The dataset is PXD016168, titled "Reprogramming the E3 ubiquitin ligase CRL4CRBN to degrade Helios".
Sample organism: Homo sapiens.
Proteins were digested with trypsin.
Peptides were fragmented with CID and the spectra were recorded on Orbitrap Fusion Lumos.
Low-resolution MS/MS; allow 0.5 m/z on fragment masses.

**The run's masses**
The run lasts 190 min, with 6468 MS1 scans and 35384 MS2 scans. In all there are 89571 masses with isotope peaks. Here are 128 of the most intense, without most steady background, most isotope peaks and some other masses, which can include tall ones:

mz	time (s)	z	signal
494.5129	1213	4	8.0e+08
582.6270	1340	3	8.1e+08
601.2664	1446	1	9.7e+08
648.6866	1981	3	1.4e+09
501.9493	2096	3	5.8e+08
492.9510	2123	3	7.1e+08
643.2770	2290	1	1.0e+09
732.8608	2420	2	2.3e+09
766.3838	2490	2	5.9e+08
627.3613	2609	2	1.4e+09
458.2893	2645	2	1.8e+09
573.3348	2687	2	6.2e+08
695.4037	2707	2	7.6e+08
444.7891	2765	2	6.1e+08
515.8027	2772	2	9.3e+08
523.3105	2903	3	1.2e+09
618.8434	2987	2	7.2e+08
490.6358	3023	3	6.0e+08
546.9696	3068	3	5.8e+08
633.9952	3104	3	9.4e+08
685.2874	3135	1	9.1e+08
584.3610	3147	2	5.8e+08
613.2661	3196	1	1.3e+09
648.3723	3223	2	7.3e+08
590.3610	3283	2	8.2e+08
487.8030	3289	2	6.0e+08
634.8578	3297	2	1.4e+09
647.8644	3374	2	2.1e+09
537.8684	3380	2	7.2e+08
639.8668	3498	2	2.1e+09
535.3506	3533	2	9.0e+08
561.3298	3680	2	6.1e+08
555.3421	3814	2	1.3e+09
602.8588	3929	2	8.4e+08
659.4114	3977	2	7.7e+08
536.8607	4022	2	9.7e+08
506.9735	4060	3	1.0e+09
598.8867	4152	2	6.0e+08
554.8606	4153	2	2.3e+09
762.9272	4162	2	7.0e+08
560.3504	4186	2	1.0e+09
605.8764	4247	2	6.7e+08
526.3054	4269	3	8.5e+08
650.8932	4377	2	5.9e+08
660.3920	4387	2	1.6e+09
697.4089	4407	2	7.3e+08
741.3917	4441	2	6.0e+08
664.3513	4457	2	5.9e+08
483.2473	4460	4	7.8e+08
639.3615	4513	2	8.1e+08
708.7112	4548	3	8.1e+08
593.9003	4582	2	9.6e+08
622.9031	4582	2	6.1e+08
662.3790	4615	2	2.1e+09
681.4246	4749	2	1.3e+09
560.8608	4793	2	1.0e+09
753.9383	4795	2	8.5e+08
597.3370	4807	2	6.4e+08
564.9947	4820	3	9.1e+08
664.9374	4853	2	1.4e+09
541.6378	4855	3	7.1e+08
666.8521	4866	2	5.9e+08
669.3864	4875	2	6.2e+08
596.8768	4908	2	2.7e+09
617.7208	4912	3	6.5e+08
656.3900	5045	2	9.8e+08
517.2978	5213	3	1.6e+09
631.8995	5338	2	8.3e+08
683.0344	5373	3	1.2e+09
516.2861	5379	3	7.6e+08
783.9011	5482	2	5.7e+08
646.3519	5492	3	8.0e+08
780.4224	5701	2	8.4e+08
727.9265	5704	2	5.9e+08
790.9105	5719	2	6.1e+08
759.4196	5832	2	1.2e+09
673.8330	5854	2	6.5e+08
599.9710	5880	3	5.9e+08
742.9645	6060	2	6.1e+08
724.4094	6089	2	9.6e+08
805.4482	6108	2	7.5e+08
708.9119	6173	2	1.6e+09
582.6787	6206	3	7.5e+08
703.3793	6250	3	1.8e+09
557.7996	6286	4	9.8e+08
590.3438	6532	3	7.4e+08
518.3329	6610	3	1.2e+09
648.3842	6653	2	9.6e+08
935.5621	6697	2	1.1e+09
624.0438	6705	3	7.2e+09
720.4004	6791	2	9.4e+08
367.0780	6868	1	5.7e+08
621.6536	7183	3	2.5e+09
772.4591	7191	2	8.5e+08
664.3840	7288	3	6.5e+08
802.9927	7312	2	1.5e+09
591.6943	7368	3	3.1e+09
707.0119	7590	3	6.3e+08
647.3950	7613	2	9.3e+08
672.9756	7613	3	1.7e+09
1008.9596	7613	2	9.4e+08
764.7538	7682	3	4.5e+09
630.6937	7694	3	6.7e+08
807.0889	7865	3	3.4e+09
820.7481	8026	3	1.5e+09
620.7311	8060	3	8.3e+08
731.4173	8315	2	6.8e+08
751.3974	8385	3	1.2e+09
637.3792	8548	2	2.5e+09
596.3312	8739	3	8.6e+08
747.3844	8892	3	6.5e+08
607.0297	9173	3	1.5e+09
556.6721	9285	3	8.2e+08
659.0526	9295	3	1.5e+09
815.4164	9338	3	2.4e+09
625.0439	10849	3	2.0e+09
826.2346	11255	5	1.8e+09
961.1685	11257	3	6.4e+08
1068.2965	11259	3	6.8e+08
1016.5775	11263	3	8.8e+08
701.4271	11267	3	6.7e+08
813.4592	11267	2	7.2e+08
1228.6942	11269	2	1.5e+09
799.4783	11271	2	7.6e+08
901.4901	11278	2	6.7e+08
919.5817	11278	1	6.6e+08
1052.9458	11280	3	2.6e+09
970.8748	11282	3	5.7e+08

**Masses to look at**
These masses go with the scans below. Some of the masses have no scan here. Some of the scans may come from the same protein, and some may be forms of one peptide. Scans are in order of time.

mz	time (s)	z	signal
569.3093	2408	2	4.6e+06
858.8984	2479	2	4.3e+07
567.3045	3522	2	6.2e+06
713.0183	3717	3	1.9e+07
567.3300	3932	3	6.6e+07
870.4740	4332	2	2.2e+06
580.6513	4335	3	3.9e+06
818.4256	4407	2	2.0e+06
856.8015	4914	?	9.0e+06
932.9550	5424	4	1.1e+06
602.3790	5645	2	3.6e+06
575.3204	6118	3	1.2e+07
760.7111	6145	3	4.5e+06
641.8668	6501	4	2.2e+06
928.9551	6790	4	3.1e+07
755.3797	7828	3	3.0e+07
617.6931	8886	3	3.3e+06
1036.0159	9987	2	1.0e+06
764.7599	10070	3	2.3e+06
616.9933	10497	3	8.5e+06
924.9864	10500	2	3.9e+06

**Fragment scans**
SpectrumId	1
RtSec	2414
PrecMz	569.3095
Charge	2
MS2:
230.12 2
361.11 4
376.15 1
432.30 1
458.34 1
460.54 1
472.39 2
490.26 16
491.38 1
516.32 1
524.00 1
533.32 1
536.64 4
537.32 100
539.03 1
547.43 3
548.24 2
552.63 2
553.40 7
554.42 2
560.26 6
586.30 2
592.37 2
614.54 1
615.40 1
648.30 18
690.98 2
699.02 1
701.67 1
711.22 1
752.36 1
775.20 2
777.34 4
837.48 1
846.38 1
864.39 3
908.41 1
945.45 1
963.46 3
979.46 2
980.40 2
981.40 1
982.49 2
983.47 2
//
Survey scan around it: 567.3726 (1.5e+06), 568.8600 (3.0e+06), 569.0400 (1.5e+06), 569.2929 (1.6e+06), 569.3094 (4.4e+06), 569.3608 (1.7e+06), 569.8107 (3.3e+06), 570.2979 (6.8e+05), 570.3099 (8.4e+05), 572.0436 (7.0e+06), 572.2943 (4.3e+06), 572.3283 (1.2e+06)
Matched peaks: y3 at 361.11 | y4 at 490.26 | b4 at 648.30 | b5 at 777.34 | b6 at 864.39 | b7 at 963.46 | p-H2O++ at 560.26 | y4 M+1 at 491.38
Candidate: (tmt)-GVFDESVR
Posterior probability: 99%
From: Integrator complex subunit 5 (INTS5, Q6P9B9)

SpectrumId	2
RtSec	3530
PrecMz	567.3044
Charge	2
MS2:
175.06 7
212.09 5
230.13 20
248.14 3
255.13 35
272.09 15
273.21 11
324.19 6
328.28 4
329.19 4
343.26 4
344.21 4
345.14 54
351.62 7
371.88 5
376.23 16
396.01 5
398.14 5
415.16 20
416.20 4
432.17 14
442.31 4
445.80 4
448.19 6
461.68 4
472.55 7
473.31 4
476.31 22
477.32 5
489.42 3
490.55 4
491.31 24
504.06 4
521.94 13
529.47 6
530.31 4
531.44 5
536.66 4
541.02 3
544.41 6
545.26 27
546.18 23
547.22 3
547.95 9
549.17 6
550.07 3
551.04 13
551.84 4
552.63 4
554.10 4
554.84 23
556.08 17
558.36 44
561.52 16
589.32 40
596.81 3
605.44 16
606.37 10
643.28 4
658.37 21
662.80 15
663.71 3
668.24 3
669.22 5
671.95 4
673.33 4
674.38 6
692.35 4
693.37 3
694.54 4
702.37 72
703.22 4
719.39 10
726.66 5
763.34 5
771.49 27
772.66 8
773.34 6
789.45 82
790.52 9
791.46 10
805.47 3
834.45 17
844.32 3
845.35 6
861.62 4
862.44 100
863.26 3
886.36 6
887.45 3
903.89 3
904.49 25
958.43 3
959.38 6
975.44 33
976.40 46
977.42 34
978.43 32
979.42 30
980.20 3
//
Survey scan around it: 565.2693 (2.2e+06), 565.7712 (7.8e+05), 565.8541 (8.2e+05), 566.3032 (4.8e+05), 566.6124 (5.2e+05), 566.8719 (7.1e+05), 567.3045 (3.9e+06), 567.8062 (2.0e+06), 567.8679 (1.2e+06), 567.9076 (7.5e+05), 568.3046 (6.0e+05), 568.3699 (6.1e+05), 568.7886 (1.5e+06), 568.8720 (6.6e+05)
Matched peaks: y1 at 175.06 | y2 at 272.09 | y3 at 432.17 | y4 at 545.26 | y5 at 658.37 | y6 at 789.45 | b1 at 345.14 | b2 at 476.31 | b3 at 589.32 | b4 at 702.37 | b5 at 862.44 | y2-NH3 at 255.13 | y3-NH3 at 415.16 | a2 at 448.19 | a5 at 834.45 | p-H2O++ at 558.36 | y3-NH3 M+1 at 416.20 | b2 M+1 at 477.32 | b4 M+1 at 703.22 | y6 M+1 at 790.52 | b5 M+1 at 863.26
Candidate: (tmt)-DMLLC(cam)PR
Posterior probability: 99%
From: Zinc finger CCCH domain-containing protein 7B (ZC3H7B, Q9UGR2)

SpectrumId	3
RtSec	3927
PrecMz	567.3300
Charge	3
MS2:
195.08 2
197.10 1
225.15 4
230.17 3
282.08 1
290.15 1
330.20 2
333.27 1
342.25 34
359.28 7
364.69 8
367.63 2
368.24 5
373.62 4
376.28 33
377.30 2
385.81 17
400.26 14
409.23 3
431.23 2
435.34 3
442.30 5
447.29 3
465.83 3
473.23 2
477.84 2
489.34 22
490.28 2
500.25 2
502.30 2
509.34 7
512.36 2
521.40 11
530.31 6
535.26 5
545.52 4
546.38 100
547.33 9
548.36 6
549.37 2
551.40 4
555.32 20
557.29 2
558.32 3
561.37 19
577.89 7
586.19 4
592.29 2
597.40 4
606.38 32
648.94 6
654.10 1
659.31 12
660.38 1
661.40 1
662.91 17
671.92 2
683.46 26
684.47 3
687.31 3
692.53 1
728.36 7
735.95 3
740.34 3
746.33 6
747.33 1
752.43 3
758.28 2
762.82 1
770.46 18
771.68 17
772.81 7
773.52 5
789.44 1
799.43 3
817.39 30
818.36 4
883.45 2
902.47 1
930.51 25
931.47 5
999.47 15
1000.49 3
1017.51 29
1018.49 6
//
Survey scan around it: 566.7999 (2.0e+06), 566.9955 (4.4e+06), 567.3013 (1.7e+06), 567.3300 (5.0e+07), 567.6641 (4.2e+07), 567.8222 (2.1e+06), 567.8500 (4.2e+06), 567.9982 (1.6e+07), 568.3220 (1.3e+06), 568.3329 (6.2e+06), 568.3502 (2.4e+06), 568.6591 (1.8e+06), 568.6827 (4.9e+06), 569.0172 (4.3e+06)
Matched peaks: y1 at 376.28 | y2 at 489.34 | y3 at 546.38 | y4 at 683.46 | y4++ at 342.25 | y5 at 770.46 | y5++ at 385.81 | y6 at 883.45 | y6++ at 442.30 | y7++ at 477.84 | y8++ at 521.40 | b3 at 530.31 | b4 at 659.31 | b5 at 746.33 | b6 at 817.39 | b6++ at 409.23 | b7 at 930.51 | b7++ at 465.83 | b8 at 1017.51 | b8++ at 509.34 | b10++ at 606.38 | b11++ at 662.91 | y1-NH3 at 359.28 | y5-H2O at 752.43 | b5-H2O at 728.36 | b6-H2O at 799.43 | b6-H2O++ at 400.26 | b8-H2O at 999.47 | p-H2O+++ at 561.37 | y1 M+1 at 377.30 | y2 M+1 at 490.28 | y3 M+1 at 547.33 | b4 M+1 at 660.38 | y4 M+1 at 684.47 | b5 M+1 at 747.33 | b6 M+1 at 818.36 | b7 M+1 at 931.47 | b8 M+1 at 1018.49
Candidate: (tmt)-SNVESALSHGLK(tmt)
Posterior probability: 99%
From: Nucleolar protein 8 (NOL8, Q76FK4)

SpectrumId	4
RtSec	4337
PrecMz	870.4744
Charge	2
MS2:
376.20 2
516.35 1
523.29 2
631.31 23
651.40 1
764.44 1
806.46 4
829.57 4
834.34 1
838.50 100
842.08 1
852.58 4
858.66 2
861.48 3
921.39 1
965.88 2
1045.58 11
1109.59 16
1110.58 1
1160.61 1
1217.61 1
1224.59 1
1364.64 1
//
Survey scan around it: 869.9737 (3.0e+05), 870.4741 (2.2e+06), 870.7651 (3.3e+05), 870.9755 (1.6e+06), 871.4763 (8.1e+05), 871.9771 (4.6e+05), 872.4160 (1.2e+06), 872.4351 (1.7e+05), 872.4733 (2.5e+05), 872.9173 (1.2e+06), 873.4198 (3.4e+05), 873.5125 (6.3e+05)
Matched peaks: y1 at 376.20 | y2 at 523.29 | y3 at 651.40 | y4 at 764.44 | y7 at 1109.59 | b4 at 631.31 | b6 at 829.57 | b9 at 1217.61 | b10 at 1364.64 | p-H2O++ at 861.48 | y7 M+1 at 1110.58
Candidate: (tmt)-SAQDPTM(ox)LQFK(tmt)
Posterior probability: 99%
From: Cingulin (CGN, Q9P2M7)

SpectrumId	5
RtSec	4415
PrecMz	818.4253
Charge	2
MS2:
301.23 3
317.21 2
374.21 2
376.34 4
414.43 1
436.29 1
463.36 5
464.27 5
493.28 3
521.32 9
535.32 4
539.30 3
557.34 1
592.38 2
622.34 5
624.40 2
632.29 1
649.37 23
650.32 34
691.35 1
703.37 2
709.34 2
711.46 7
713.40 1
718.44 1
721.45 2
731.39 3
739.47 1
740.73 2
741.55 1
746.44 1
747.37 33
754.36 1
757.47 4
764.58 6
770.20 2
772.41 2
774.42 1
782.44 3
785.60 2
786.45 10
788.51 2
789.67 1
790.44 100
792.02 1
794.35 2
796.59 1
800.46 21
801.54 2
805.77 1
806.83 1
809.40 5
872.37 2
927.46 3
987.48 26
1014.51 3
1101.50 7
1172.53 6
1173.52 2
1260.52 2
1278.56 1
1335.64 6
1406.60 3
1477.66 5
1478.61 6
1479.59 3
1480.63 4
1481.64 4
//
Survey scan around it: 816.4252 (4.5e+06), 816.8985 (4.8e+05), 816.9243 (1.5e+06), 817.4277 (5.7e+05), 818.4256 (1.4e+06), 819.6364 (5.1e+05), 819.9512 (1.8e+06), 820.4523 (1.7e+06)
Matched peaks: y1 at 376.34 | y2 at 463.36 | y3 at 649.37 | y4 at 764.58 | y5 at 927.46 | y6 at 1014.51 | y7 at 1101.50 | y8 at 1172.53 | y9 at 1335.64 | b1 at 301.23 | b3 at 535.32 | b4 at 622.34 | b5 at 709.34 | b7 at 987.48 | b8 at 1173.52 | y4-NH3 at 747.37 | p-H2O++ at 809.40
Candidate: (tmt)-AYASSYDWSK(tmt)
Posterior probability: 99%
From: mRNA export factor RAE1 (RAE1, P78406)

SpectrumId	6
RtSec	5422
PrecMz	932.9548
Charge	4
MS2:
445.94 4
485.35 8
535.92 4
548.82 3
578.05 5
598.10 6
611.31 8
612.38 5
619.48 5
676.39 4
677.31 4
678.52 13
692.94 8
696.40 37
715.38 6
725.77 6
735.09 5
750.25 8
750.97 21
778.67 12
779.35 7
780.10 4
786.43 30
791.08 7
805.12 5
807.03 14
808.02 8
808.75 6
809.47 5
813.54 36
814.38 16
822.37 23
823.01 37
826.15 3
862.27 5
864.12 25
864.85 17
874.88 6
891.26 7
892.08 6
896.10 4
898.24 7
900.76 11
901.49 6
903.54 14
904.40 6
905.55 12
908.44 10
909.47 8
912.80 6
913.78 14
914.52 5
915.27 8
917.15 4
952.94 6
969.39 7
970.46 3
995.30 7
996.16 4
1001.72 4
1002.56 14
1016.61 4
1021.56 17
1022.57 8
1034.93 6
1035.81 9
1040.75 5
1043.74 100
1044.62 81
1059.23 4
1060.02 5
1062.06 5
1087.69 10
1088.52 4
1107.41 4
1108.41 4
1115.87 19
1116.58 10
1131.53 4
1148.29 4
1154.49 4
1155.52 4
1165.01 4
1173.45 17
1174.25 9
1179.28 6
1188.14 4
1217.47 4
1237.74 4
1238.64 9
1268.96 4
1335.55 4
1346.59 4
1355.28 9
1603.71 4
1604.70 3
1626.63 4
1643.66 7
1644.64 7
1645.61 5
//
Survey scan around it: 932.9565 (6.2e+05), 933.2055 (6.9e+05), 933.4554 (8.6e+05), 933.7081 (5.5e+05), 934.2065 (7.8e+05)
Matched peaks: y6 at 969.39 | y10++ at 678.52 | y13++ at 807.03 | y14++ at 864.12 | y15++ at 913.78 | y17++ at 1043.74 | y17+++ at 696.40 | y20++ at 1173.45 | y23+++ at 903.54 | b3 at 611.31 | b6 at 908.44 | b7 at 1021.56 | b10++ at 692.94 | b11++ at 750.25 | b13 at 1643.66 | b13++ at 822.37 | b17++ at 1059.23 | b18++ at 1087.69 | b13-H2O++ at 813.54 | y12++ or b12++ at 778.67 | y19++ or y29-H2O+++ at 1115.87 | y6 M+1 at 970.46 | b7 M+1 at 1022.57 | b13 M+1 at 1644.64
Candidate: (tmt)-HEDPSIISM(ox)EDGSPYVNGSLGEVTPC(cam)QHAK(tmt)
Posterior probability: 99%
From: Nucleolar protein 8 (NOL8, Q76FK4)

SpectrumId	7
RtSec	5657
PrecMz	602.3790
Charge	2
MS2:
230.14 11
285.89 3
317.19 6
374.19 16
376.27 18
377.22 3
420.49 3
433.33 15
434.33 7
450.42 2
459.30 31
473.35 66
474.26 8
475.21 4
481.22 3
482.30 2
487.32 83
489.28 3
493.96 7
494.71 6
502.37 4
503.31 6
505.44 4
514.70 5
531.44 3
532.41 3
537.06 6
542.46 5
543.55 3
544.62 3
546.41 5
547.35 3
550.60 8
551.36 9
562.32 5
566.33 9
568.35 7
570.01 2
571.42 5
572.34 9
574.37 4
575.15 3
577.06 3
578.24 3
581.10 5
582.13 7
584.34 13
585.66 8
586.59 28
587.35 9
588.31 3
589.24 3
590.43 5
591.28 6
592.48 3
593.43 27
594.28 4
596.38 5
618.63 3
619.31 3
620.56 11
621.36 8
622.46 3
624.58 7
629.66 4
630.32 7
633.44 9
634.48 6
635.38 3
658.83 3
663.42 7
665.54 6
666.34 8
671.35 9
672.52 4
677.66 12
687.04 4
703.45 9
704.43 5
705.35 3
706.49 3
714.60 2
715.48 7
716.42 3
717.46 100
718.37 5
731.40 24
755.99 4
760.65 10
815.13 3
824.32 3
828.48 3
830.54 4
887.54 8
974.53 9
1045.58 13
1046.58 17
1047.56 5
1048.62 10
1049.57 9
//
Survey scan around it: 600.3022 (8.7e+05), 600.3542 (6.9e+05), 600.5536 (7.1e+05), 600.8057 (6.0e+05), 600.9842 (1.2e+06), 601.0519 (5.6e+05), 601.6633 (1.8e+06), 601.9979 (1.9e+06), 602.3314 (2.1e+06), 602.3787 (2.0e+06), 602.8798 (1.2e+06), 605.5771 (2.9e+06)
Matched peaks: y1 at 376.27 | y2 at 473.35 | y3 at 620.56 | y4 at 717.46 | y5 at 830.54 | y6 at 887.54 | b1 at 317.19 | b2 at 374.19 | b3 at 487.32 | b4 at 584.34 | b5 at 731.40 | b6 at 828.48 | b4-H2O at 566.33 | a3 at 459.30 | a5 at 703.45 | p-H2O++ at 593.43 | y1 M+1 at 377.22 | y2 M+1 at 474.26 | y4 M+1 at 718.37
Candidate: (tmt)-SGLPFPK(tmt)
Posterior probability: 99%
From: Zinc finger and SCAN domain-containing protein 29 (ZSCAN29, Q8IWY8)

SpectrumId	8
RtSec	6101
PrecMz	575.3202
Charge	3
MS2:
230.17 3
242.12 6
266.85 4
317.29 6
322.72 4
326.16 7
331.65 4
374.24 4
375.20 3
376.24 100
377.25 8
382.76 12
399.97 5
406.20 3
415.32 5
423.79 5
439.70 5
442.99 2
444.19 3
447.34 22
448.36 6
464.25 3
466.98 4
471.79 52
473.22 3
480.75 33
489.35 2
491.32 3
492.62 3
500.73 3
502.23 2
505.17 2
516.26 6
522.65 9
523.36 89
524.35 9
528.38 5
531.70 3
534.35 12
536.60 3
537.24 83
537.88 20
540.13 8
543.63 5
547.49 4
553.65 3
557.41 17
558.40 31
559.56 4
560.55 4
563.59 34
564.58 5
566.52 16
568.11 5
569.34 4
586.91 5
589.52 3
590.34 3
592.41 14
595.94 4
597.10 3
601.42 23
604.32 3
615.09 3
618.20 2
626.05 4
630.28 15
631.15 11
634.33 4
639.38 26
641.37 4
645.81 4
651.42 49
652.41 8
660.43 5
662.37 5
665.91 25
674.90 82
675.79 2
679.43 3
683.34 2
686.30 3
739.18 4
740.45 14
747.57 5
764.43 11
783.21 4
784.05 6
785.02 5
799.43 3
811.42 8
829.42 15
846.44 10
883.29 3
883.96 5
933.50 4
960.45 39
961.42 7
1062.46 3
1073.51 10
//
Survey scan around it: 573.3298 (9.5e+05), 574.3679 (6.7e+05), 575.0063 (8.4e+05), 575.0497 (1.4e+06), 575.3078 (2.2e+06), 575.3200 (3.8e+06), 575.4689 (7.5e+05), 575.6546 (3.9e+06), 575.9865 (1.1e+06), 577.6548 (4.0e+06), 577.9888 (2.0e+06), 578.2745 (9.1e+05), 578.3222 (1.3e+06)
Relative to scan 4, this peptide measures about 16.00 Da lighter. Recurring here: that scan's b6, y1, y2, y3 and y4.
Matched peaks: y1 at 376.24 | y2 at 523.36 | y3 at 651.42 | y4 at 764.43 | y4++ at 382.76 | b1 at 317.29 | b3 at 516.26 | b6 at 829.42 | b7 at 960.45 | b7++ at 480.75 | b8 at 1073.51 | b8++ at 537.24 | b9++ at 601.42 | b10++ at 674.90 | b6-H2O at 811.42 | b7-H2O++ at 471.79 | b9-H2O++ at 592.41 | b10-H2O++ at 665.91 | y1 M+1 at 377.25 | y2 M+1 at 524.35 | y3 M+1 at 652.41 | b7 M+1 at 961.42
Candidate: (tmt)-SAQDPTMLQFK(tmt)
Posterior probability: 99%
From: Cingulin (CGN, Q9P2M7)

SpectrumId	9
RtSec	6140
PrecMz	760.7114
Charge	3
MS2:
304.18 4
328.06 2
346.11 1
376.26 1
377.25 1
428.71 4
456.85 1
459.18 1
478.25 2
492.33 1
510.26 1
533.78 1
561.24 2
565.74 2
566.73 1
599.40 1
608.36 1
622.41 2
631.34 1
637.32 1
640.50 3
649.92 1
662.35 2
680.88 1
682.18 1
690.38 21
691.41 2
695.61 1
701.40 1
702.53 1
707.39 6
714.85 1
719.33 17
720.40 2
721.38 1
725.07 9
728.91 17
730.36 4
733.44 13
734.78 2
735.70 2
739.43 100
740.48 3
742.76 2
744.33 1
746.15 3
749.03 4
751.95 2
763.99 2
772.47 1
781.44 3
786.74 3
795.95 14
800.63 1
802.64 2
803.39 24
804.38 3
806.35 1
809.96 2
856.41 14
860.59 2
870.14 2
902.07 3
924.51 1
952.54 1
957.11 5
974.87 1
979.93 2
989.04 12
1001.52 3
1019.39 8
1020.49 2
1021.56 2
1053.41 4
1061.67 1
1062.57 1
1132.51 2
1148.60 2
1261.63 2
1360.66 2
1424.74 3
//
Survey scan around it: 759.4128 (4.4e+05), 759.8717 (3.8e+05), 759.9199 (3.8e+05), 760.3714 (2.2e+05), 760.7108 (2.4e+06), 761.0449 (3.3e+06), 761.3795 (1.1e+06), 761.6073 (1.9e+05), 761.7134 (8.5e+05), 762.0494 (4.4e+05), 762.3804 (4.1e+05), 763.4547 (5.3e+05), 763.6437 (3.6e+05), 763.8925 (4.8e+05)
Matched peaks: y2 at 304.18 | y5 at 662.35 | y6 at 719.33 | y7 at 856.41 | y7++ at 428.71 | y8 at 1019.39 | y9 at 1132.51 | y10++ at 640.50 | y12++ at 739.43 | y13++ at 795.95 | y15++ at 902.07 | b2 at 478.25 | b4 at 690.38 | b5 at 803.39 | b7 at 1001.52 | b9 at 1261.63 | b10 at 1424.74 | b11++ at 781.44 | b12++ at 809.96 | b15++ at 989.04 | b16++ at 1053.41 | y12-H2O++ at 730.36 | b8-H2O++ at 565.74 | b4 M+1 at 691.41 | y6 M+1 at 720.40 | b5 M+1 at 804.38 | y8 M+1 at 1020.49
Candidate: (tmt)-FTPDIPTM(ox)LYHGTQEER
Posterior probability: 99%
From: Lymphoid-specific helicase (HELLS, Q9NRZ9)

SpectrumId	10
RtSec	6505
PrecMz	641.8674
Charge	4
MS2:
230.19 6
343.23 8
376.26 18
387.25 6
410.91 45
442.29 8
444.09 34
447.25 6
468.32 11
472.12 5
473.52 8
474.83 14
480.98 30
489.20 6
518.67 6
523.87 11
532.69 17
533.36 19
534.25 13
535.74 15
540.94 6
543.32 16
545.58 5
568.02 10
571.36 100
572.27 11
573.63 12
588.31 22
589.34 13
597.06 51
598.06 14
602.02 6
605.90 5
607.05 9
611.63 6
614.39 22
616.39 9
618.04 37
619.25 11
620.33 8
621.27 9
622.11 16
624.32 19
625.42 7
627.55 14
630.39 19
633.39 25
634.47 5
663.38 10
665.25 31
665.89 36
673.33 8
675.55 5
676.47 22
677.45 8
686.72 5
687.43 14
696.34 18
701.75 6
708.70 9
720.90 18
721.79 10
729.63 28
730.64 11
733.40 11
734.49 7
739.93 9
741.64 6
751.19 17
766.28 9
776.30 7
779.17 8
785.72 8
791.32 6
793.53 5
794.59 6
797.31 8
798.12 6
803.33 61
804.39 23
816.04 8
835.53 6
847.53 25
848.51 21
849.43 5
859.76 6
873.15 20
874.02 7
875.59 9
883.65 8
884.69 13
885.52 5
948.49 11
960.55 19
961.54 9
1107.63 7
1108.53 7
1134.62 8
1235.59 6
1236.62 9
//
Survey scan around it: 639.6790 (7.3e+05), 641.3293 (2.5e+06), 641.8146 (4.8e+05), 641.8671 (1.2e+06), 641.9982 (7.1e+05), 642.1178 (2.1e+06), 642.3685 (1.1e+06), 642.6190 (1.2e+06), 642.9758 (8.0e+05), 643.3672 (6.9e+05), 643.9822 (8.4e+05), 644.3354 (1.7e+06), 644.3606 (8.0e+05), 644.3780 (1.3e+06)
Matched peaks: y1 at 376.26 | y3++ at 410.91 | y4++ at 468.32 | y6++ at 597.06 | y7++ at 665.25 | y8++ at 729.63 | y9++ at 803.33 | y10++ at 859.76 | y10+++ at 573.63 | y14+++ at 708.70 | b1 at 343.23 | b2 at 442.29 | b4 at 676.47 | b6 at 847.53 | b7 at 960.55 | b8 at 1107.63 | b9 at 1235.59 | b9++ at 618.04 | b11++ at 751.19 | b13++ at 873.15 | b3-H2O at 571.36 | b7++ or y8-H2O+++ at 480.98 | b5 or y2 at 733.40 | b3-H2O M+1 at 572.27 | b4 M+1 at 677.45 | b7 M+1 at 961.54
Candidate: (tmt)-IVFSGNLFQHQEDSK(tmt)K(tmt)
Posterior probability: 99%
From: Protein Niban 2 (NIBAN2, Q96TA1)

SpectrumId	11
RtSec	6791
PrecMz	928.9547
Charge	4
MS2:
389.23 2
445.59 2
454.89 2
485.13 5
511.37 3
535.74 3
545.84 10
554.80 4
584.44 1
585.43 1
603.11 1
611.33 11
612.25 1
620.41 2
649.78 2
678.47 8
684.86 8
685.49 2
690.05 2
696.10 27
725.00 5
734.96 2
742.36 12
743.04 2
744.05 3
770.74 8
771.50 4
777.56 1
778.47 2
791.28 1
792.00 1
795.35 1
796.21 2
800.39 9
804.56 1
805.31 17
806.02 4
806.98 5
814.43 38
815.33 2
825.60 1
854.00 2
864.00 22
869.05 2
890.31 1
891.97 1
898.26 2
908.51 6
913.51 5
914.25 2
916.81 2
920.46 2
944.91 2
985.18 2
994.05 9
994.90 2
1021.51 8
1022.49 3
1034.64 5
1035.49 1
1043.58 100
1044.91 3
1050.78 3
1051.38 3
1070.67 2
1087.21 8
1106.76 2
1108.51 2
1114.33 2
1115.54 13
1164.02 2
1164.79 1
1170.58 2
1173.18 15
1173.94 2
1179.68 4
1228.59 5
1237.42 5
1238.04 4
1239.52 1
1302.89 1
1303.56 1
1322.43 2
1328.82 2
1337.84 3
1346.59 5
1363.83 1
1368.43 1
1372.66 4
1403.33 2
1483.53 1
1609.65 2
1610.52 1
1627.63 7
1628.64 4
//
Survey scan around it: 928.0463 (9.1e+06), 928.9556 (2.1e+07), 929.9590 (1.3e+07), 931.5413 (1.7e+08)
Compared with scan 6, this peptide measures about 16.00 Da lighter. Shared peaks include scan 6's b7, y10++, y13++, y14++, y15++, y17++, y17+++ and y20++. Shifted by that mass, divided by the ion's charge: scan 6's b10++ to 684.86, b11++ to 742.36, b13 to 1627.63, b13++ to 814.43, y23+++ to 898.26.
Matched peaks: y7++ at 535.74 | y10++ at 678.47 | y11++ at 734.96 | y13++ at 806.98 | y14++ at 864.00 | y15++ at 913.51 | y17++ at 1043.58 | y17+++ at 696.10 | y18++ at 1087.21 | y19++ at 1115.54 | y20++ at 1173.18 | y23++ at 1346.59 | y23+++ at 898.26 | y24++ at 1403.33 | b3 at 611.33 | b6 at 908.51 | b6++ at 454.89 | b7 at 1021.51 | b7++ at 511.37 | b8++ at 554.80 | b10++ at 684.86 | b11++ at 742.36 | b12++ at 770.74 | b13 at 1627.63 | b13++ at 814.43 | b16++ at 994.05 | b20++ at 1179.68 | b24++ at 1372.66 | b8-H2O++ at 545.84 | b13-H2O++ at 805.31 | b3 M+1 at 612.25 | b7 M+1 at 1022.49 | b13 M+1 at 1628.64
Candidate: (tmt)-HEDPSIISMEDGSPYVNGSLGEVTPC(cam)QHAK(tmt)
Posterior probability: 99%
From: Nucleolar protein 8 (NOL8, Q76FK4)

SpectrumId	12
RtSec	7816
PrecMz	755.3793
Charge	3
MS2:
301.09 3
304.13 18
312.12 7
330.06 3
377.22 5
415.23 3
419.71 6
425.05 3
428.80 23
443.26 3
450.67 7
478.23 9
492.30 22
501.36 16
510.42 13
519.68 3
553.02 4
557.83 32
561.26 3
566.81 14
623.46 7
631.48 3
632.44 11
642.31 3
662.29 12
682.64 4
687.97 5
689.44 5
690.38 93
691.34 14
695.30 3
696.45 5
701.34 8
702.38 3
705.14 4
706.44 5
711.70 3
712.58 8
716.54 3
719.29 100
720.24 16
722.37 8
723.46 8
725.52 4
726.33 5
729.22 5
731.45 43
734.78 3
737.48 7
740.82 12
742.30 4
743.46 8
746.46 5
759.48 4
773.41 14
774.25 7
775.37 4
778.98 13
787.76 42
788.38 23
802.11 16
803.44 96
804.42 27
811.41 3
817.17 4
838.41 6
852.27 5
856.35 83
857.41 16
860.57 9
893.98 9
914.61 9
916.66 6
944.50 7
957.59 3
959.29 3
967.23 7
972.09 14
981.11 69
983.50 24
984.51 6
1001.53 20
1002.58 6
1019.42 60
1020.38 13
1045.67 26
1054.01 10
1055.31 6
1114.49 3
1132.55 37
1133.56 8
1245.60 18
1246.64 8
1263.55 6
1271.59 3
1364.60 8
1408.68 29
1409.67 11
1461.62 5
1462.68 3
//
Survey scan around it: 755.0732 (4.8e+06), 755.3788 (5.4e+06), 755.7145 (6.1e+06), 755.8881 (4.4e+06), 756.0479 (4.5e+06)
Relative to scan 9, this peptide measures about 16.00 Da lighter. The peaks in common include that scan's b5, b7, y2, y5, y6, y7, y7++ and y8. Moved by the same mass, divided by the ion's charge: scan 9's b9 to 1245.60, b10 to 1408.68, b11++ to 773.41, b12++ to 802.11, b15++ to 981.11.
Matched peaks: y2 at 304.13 | y4 at 561.26 | y5 at 662.29 | y6 at 719.29 | y7 at 856.35 | y7++ at 428.80 | y8 at 1019.42 | y8++ at 510.42 | y10 at 1263.55 | y10++ at 632.44 | y11 at 1364.60 | y12 at 1461.62 | y12++ at 731.45 | y13++ at 787.76 | y15++ at 893.98 | y16++ at 944.50 | b1 at 377.22 | b2 at 478.23 | b4 at 690.38 | b5 at 803.44 | b7 at 1001.53 | b9 at 1245.60 | b10 at 1408.68 | b11++ at 773.41 | b12++ at 802.11 | b14++ at 916.66 | b15++ at 981.11 | b16++ at 1045.67 | y3-H2O at 415.23 | y6-H2O at 701.34 | y7-H2O at 838.41 | y12-H2O++ at 722.37 | y13-H2O++ at 778.98 | b7-H2O at 983.50 | b15-H2O++ at 972.09 | y8-H2O++ or b7++ at 501.36 | b8-H2O++ or y9-H2O++ at 557.83 | y9++ or b8++ at 566.81 | y9 or b8 at 1132.55 | b4 M+1 at 691.34 | y6-H2O M+1 at 702.38 | y6 M+1 at 720.24 | b5 M+1 at 804.42 | y7 M+1 at 857.41 | b7-H2O M+1 at 984.51 | b7 M+1 at 1002.58 | y8 M+1 at 1020.38 | b9 M+1 at 1246.64 | b10 M+1 at 1409.67 | y12 M+1 at 1462.68
Candidate: (tmt)-FTPDIPTMLYHGTQEER
Posterior probability: 99%
From: Lymphoid-specific helicase (HELLS, Q9NRZ9)

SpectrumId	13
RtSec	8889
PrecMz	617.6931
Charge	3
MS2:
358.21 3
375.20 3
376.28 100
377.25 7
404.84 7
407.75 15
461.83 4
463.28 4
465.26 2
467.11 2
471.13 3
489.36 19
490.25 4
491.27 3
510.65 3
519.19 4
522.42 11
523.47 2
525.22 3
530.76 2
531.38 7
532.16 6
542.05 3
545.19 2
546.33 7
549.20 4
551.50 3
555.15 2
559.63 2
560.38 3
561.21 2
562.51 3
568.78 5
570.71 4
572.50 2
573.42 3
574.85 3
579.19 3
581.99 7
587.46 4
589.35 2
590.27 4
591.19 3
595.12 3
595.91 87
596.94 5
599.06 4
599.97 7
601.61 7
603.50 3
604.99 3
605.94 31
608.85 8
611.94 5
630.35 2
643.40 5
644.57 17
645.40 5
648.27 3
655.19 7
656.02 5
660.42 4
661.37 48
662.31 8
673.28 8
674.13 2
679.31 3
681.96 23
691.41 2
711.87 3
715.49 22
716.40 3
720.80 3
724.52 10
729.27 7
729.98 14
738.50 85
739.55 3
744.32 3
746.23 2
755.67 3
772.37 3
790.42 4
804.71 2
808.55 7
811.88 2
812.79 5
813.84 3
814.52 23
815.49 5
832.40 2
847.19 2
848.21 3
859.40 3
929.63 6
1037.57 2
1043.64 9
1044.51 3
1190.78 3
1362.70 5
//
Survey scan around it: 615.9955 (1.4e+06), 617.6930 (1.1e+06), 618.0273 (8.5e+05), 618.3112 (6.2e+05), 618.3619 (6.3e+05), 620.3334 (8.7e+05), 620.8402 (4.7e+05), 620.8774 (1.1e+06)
Matched peaks: y1 at 376.28 | y2 at 489.36 | y3 at 546.33 | y4 at 661.37 | y5 at 808.55 | y7 at 1037.57 | y8++ at 568.78 | b3 at 531.38 | b5 at 715.49 | b6 at 814.52 | b6++ at 407.75 | b7 at 929.63 | b8 at 1043.64 | b8++ at 522.42 | b9++ at 595.91 | b11 at 1362.70 | b11++ at 681.96 | b12++ at 738.50 | y4-H2O at 643.40 | b4 or b10-H2O++ at 644.57 | y1 M+1 at 377.25 | y2 M+1 at 490.25 | y4 M+1 at 662.31 | b5 M+1 at 716.40 | b6 M+1 at 815.49 | b8 M+1 at 1044.51
Candidate: (tmt)-STILAVDNFN(deam)GIK(tmt)
Posterior probability: 99%
From: RNA-binding motif protein, X-linked 2 (RBMX2, Q9Y388)

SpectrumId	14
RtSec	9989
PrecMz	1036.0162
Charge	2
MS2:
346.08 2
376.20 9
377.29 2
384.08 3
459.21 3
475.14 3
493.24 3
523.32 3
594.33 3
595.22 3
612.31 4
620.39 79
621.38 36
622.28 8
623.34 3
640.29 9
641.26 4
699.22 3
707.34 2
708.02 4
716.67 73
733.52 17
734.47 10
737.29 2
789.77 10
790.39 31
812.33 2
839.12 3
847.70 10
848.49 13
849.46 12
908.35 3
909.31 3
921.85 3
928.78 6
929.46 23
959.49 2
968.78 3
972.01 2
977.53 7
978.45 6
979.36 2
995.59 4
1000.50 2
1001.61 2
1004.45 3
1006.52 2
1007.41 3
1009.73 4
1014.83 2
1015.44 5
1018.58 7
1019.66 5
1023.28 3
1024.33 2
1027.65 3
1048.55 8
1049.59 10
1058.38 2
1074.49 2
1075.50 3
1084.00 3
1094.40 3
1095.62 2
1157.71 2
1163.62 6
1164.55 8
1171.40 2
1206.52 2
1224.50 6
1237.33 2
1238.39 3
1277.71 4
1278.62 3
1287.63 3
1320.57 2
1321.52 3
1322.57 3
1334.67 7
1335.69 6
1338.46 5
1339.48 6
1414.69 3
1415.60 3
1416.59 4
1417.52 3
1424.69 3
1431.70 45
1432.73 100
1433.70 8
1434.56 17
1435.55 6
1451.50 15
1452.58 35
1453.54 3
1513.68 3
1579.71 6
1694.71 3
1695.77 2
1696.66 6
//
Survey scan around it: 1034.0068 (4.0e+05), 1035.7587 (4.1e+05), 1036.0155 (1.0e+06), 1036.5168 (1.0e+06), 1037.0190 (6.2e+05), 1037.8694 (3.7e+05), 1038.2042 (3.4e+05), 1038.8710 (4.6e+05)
Matched peaks: y1 at 376.20 | y2 at 523.32 | y3 at 620.39 | y4 at 733.52 | y5 at 848.49 | y6 at 977.53 | y7 at 1048.55 | y8 at 1163.62 | y9 at 1277.71 | y10 at 1334.67 | y11 at 1431.70 | y11++ at 716.67 | y12++ at 790.39 | y13++ at 847.70 | b4 at 493.24 | b5 at 640.29 | b6 at 737.29 | b8 at 908.35 | b10 at 1094.40 | b12 at 1338.46 | b13 at 1451.50 | b15 at 1695.77 | y6-H2O at 959.49 | y11-NH3 at 1414.69 | b4-H2O at 475.14 | b11-NH3 at 1206.52 | b12-H2O at 1320.57 | b12-NH3 at 1321.52 | b13-NH3 at 1434.56 | a5 at 612.31 | y1 M+1 at 377.29 | y3 M+1 at 621.38 | b5 M+1 at 641.26 | y4 M+1 at 734.47 | y9 M+1 at 1278.62 | b12-NH3 M+1 at 1322.57 | y10 M+1 at 1335.69 | y11-NH3 M+1 at 1415.60 | b13-NH3 M+1 at 1435.55
Candidate: TLYDFPGNDAEDLPFK(tmt)
Posterior probability: 99%
From: Crk-like protein (CRKL, P46109)

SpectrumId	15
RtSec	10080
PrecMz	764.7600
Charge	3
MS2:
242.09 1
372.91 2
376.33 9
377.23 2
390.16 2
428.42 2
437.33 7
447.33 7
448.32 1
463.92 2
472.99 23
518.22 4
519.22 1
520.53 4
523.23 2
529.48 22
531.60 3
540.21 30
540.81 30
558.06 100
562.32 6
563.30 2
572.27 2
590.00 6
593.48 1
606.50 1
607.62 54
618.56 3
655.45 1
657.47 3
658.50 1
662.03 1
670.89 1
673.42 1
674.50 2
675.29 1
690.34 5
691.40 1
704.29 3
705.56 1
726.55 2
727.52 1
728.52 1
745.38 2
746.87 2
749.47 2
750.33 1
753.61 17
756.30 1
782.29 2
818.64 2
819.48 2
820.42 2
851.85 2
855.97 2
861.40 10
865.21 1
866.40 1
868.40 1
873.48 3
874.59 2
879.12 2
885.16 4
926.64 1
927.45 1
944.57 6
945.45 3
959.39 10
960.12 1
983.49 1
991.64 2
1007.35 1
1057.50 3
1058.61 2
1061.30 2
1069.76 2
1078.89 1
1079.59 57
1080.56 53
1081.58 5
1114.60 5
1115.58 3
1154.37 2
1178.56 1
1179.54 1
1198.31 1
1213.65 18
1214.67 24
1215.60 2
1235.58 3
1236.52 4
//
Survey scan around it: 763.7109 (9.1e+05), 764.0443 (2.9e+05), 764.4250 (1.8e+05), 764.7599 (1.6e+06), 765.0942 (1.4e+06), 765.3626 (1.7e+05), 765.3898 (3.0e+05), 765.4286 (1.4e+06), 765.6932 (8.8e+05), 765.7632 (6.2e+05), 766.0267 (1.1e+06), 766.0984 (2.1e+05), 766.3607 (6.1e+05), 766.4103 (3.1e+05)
Matched peaks: y1 at 376.33 | y2 at 562.32 | y3 at 690.34 | y6 at 1079.59 | y6++ at 540.21 | y8 at 1235.58 | y8++ at 618.56 | y13++ at 861.40 | b6 at 873.48 | b7 at 944.57 | b7++ at 472.99 | b8 at 1057.50 | b8++ at 529.48 | b9 at 1114.60 | b9++ at 558.06 | b10 at 1213.65 | b10++ at 607.62 | b15++ at 959.39 | y1 M+1 at 377.23 | y2 M+1 at 563.30 | y3 M+1 at 691.40 | b6 M+1 at 874.59 | b7 M+1 at 945.45 | b8 M+1 at 1058.61 | b9 M+1 at 1115.58
Candidate: (tmt)-TIQTAEALGVPYEQWK(tmt)
Posterior probability: 99%
From: 6-phosphofructo-2-kinase/fructose-2,6-bisphosphatase 4 (PFKFB4, Q16877) (or a close relative)

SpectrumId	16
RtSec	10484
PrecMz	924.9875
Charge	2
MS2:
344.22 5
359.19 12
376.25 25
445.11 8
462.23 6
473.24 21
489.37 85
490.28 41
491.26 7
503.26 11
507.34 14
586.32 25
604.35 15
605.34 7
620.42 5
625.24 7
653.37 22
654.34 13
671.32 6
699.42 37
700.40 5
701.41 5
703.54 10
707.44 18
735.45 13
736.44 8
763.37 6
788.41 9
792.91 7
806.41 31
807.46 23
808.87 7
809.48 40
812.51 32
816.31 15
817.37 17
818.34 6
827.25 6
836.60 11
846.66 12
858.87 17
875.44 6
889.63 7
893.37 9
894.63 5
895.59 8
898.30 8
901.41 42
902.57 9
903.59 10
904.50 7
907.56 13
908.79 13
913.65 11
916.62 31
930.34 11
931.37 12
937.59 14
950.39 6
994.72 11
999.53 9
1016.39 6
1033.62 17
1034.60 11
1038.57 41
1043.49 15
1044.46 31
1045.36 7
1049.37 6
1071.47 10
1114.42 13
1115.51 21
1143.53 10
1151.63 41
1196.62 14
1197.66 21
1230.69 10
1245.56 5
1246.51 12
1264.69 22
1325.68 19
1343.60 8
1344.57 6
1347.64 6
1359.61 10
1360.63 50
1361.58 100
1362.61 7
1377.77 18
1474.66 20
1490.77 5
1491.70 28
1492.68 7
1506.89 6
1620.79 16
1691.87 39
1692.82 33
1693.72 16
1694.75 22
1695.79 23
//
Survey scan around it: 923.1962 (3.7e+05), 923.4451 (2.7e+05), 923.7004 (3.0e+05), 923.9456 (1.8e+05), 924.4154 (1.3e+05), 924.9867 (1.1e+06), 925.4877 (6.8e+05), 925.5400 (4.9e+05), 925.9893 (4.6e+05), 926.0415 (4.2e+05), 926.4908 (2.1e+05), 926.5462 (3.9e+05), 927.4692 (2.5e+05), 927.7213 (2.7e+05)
Matched peaks: y1 at 376.25 | y2 at 489.37 | y3 at 604.35 | y4 at 735.45 | y5 at 806.41 | y7 at 1033.62 | y8 at 1196.62 | y9 at 1359.61 | y10 at 1490.77 | b1 at 359.19 | b3 at 653.37 | b4 at 816.31 | b5 at 930.34 | b6 at 1043.49 | b7 at 1114.42 | b8 at 1245.56 | b9 at 1360.63 | y3-H2O at 586.32 | b2-NH3 at 473.24 | b9-NH3 at 1343.60 | a2 at 462.23 | a3 at 625.24 | a4 at 788.41 | y3 M+1 at 605.34 | y4 M+1 at 736.44 | y7 M+1 at 1034.60 | b9-NH3 M+1 at 1344.57
Candidate: (tmt)-EMYYNIAMDLK(tmt)
Posterior probability: 99%
From: Nucleolar protein 8 (NOL8, Q76FK4)

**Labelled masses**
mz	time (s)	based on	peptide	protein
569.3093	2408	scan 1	(tmt)-GVFDESVR	INTS5
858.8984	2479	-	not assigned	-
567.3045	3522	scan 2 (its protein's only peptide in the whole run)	(tmt)-DMLLC(cam)PR	ZC3H7B (rests on one peptide)
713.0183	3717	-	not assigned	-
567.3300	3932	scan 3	(tmt)-SNVESALSHGLK(tmt)	NOL8
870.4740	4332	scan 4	(tmt)-SAQDPTM(ox)LQFK(tmt)	CGN
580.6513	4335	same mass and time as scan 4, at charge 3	(tmt)-SAQDPTM(ox)LQFK(tmt)	CGN
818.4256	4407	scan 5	(tmt)-AYASSYDWSK(tmt)	RAE1
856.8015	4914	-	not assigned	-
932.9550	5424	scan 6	(tmt)-HEDPSIISM(ox)EDGSPYVNGSLGEVTPC(cam)QHAK(tmt)	NOL8
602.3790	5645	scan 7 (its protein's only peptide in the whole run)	(tmt)-SGLPFPK(tmt)	ZSCAN29 (rests on one peptide)
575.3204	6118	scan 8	(tmt)-SAQDPTMLQFK(tmt)	CGN
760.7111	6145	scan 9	(tmt)-FTPDIPTM(ox)LYHGTQEER	HELLS
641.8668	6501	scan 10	(tmt)-IVFSGNLFQHQEDSK(tmt)K(tmt)	NIBAN2
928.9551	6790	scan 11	(tmt)-HEDPSIISMEDGSPYVNGSLGEVTPC(cam)QHAK(tmt)	NOL8
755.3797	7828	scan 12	(tmt)-FTPDIPTMLYHGTQEER	HELLS
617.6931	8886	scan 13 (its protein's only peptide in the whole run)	(tmt)-STILAVDNFN(deam)GIK(tmt)	RBMX2 (rests on one peptide)
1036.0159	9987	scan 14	TLYDFPGNDAEDLPFK(tmt)	CRKL
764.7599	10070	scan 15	(tmt)-TIQTAEALGVPYEQWK(tmt)	PFKFB4 (or a close relative)
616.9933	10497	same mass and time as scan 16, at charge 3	(tmt)-EMYYNIAMDLK(tmt)	NOL8
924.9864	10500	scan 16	(tmt)-EMYYNIAMDLK(tmt)	NOL8

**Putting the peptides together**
- Scans 3, 6, 11 and 16: 3 peptides of Nucleolar protein 8 (NOL8, Q76FK4). These scans cover residues 432-443, 605-634 and 988-998 of its 1167 residues.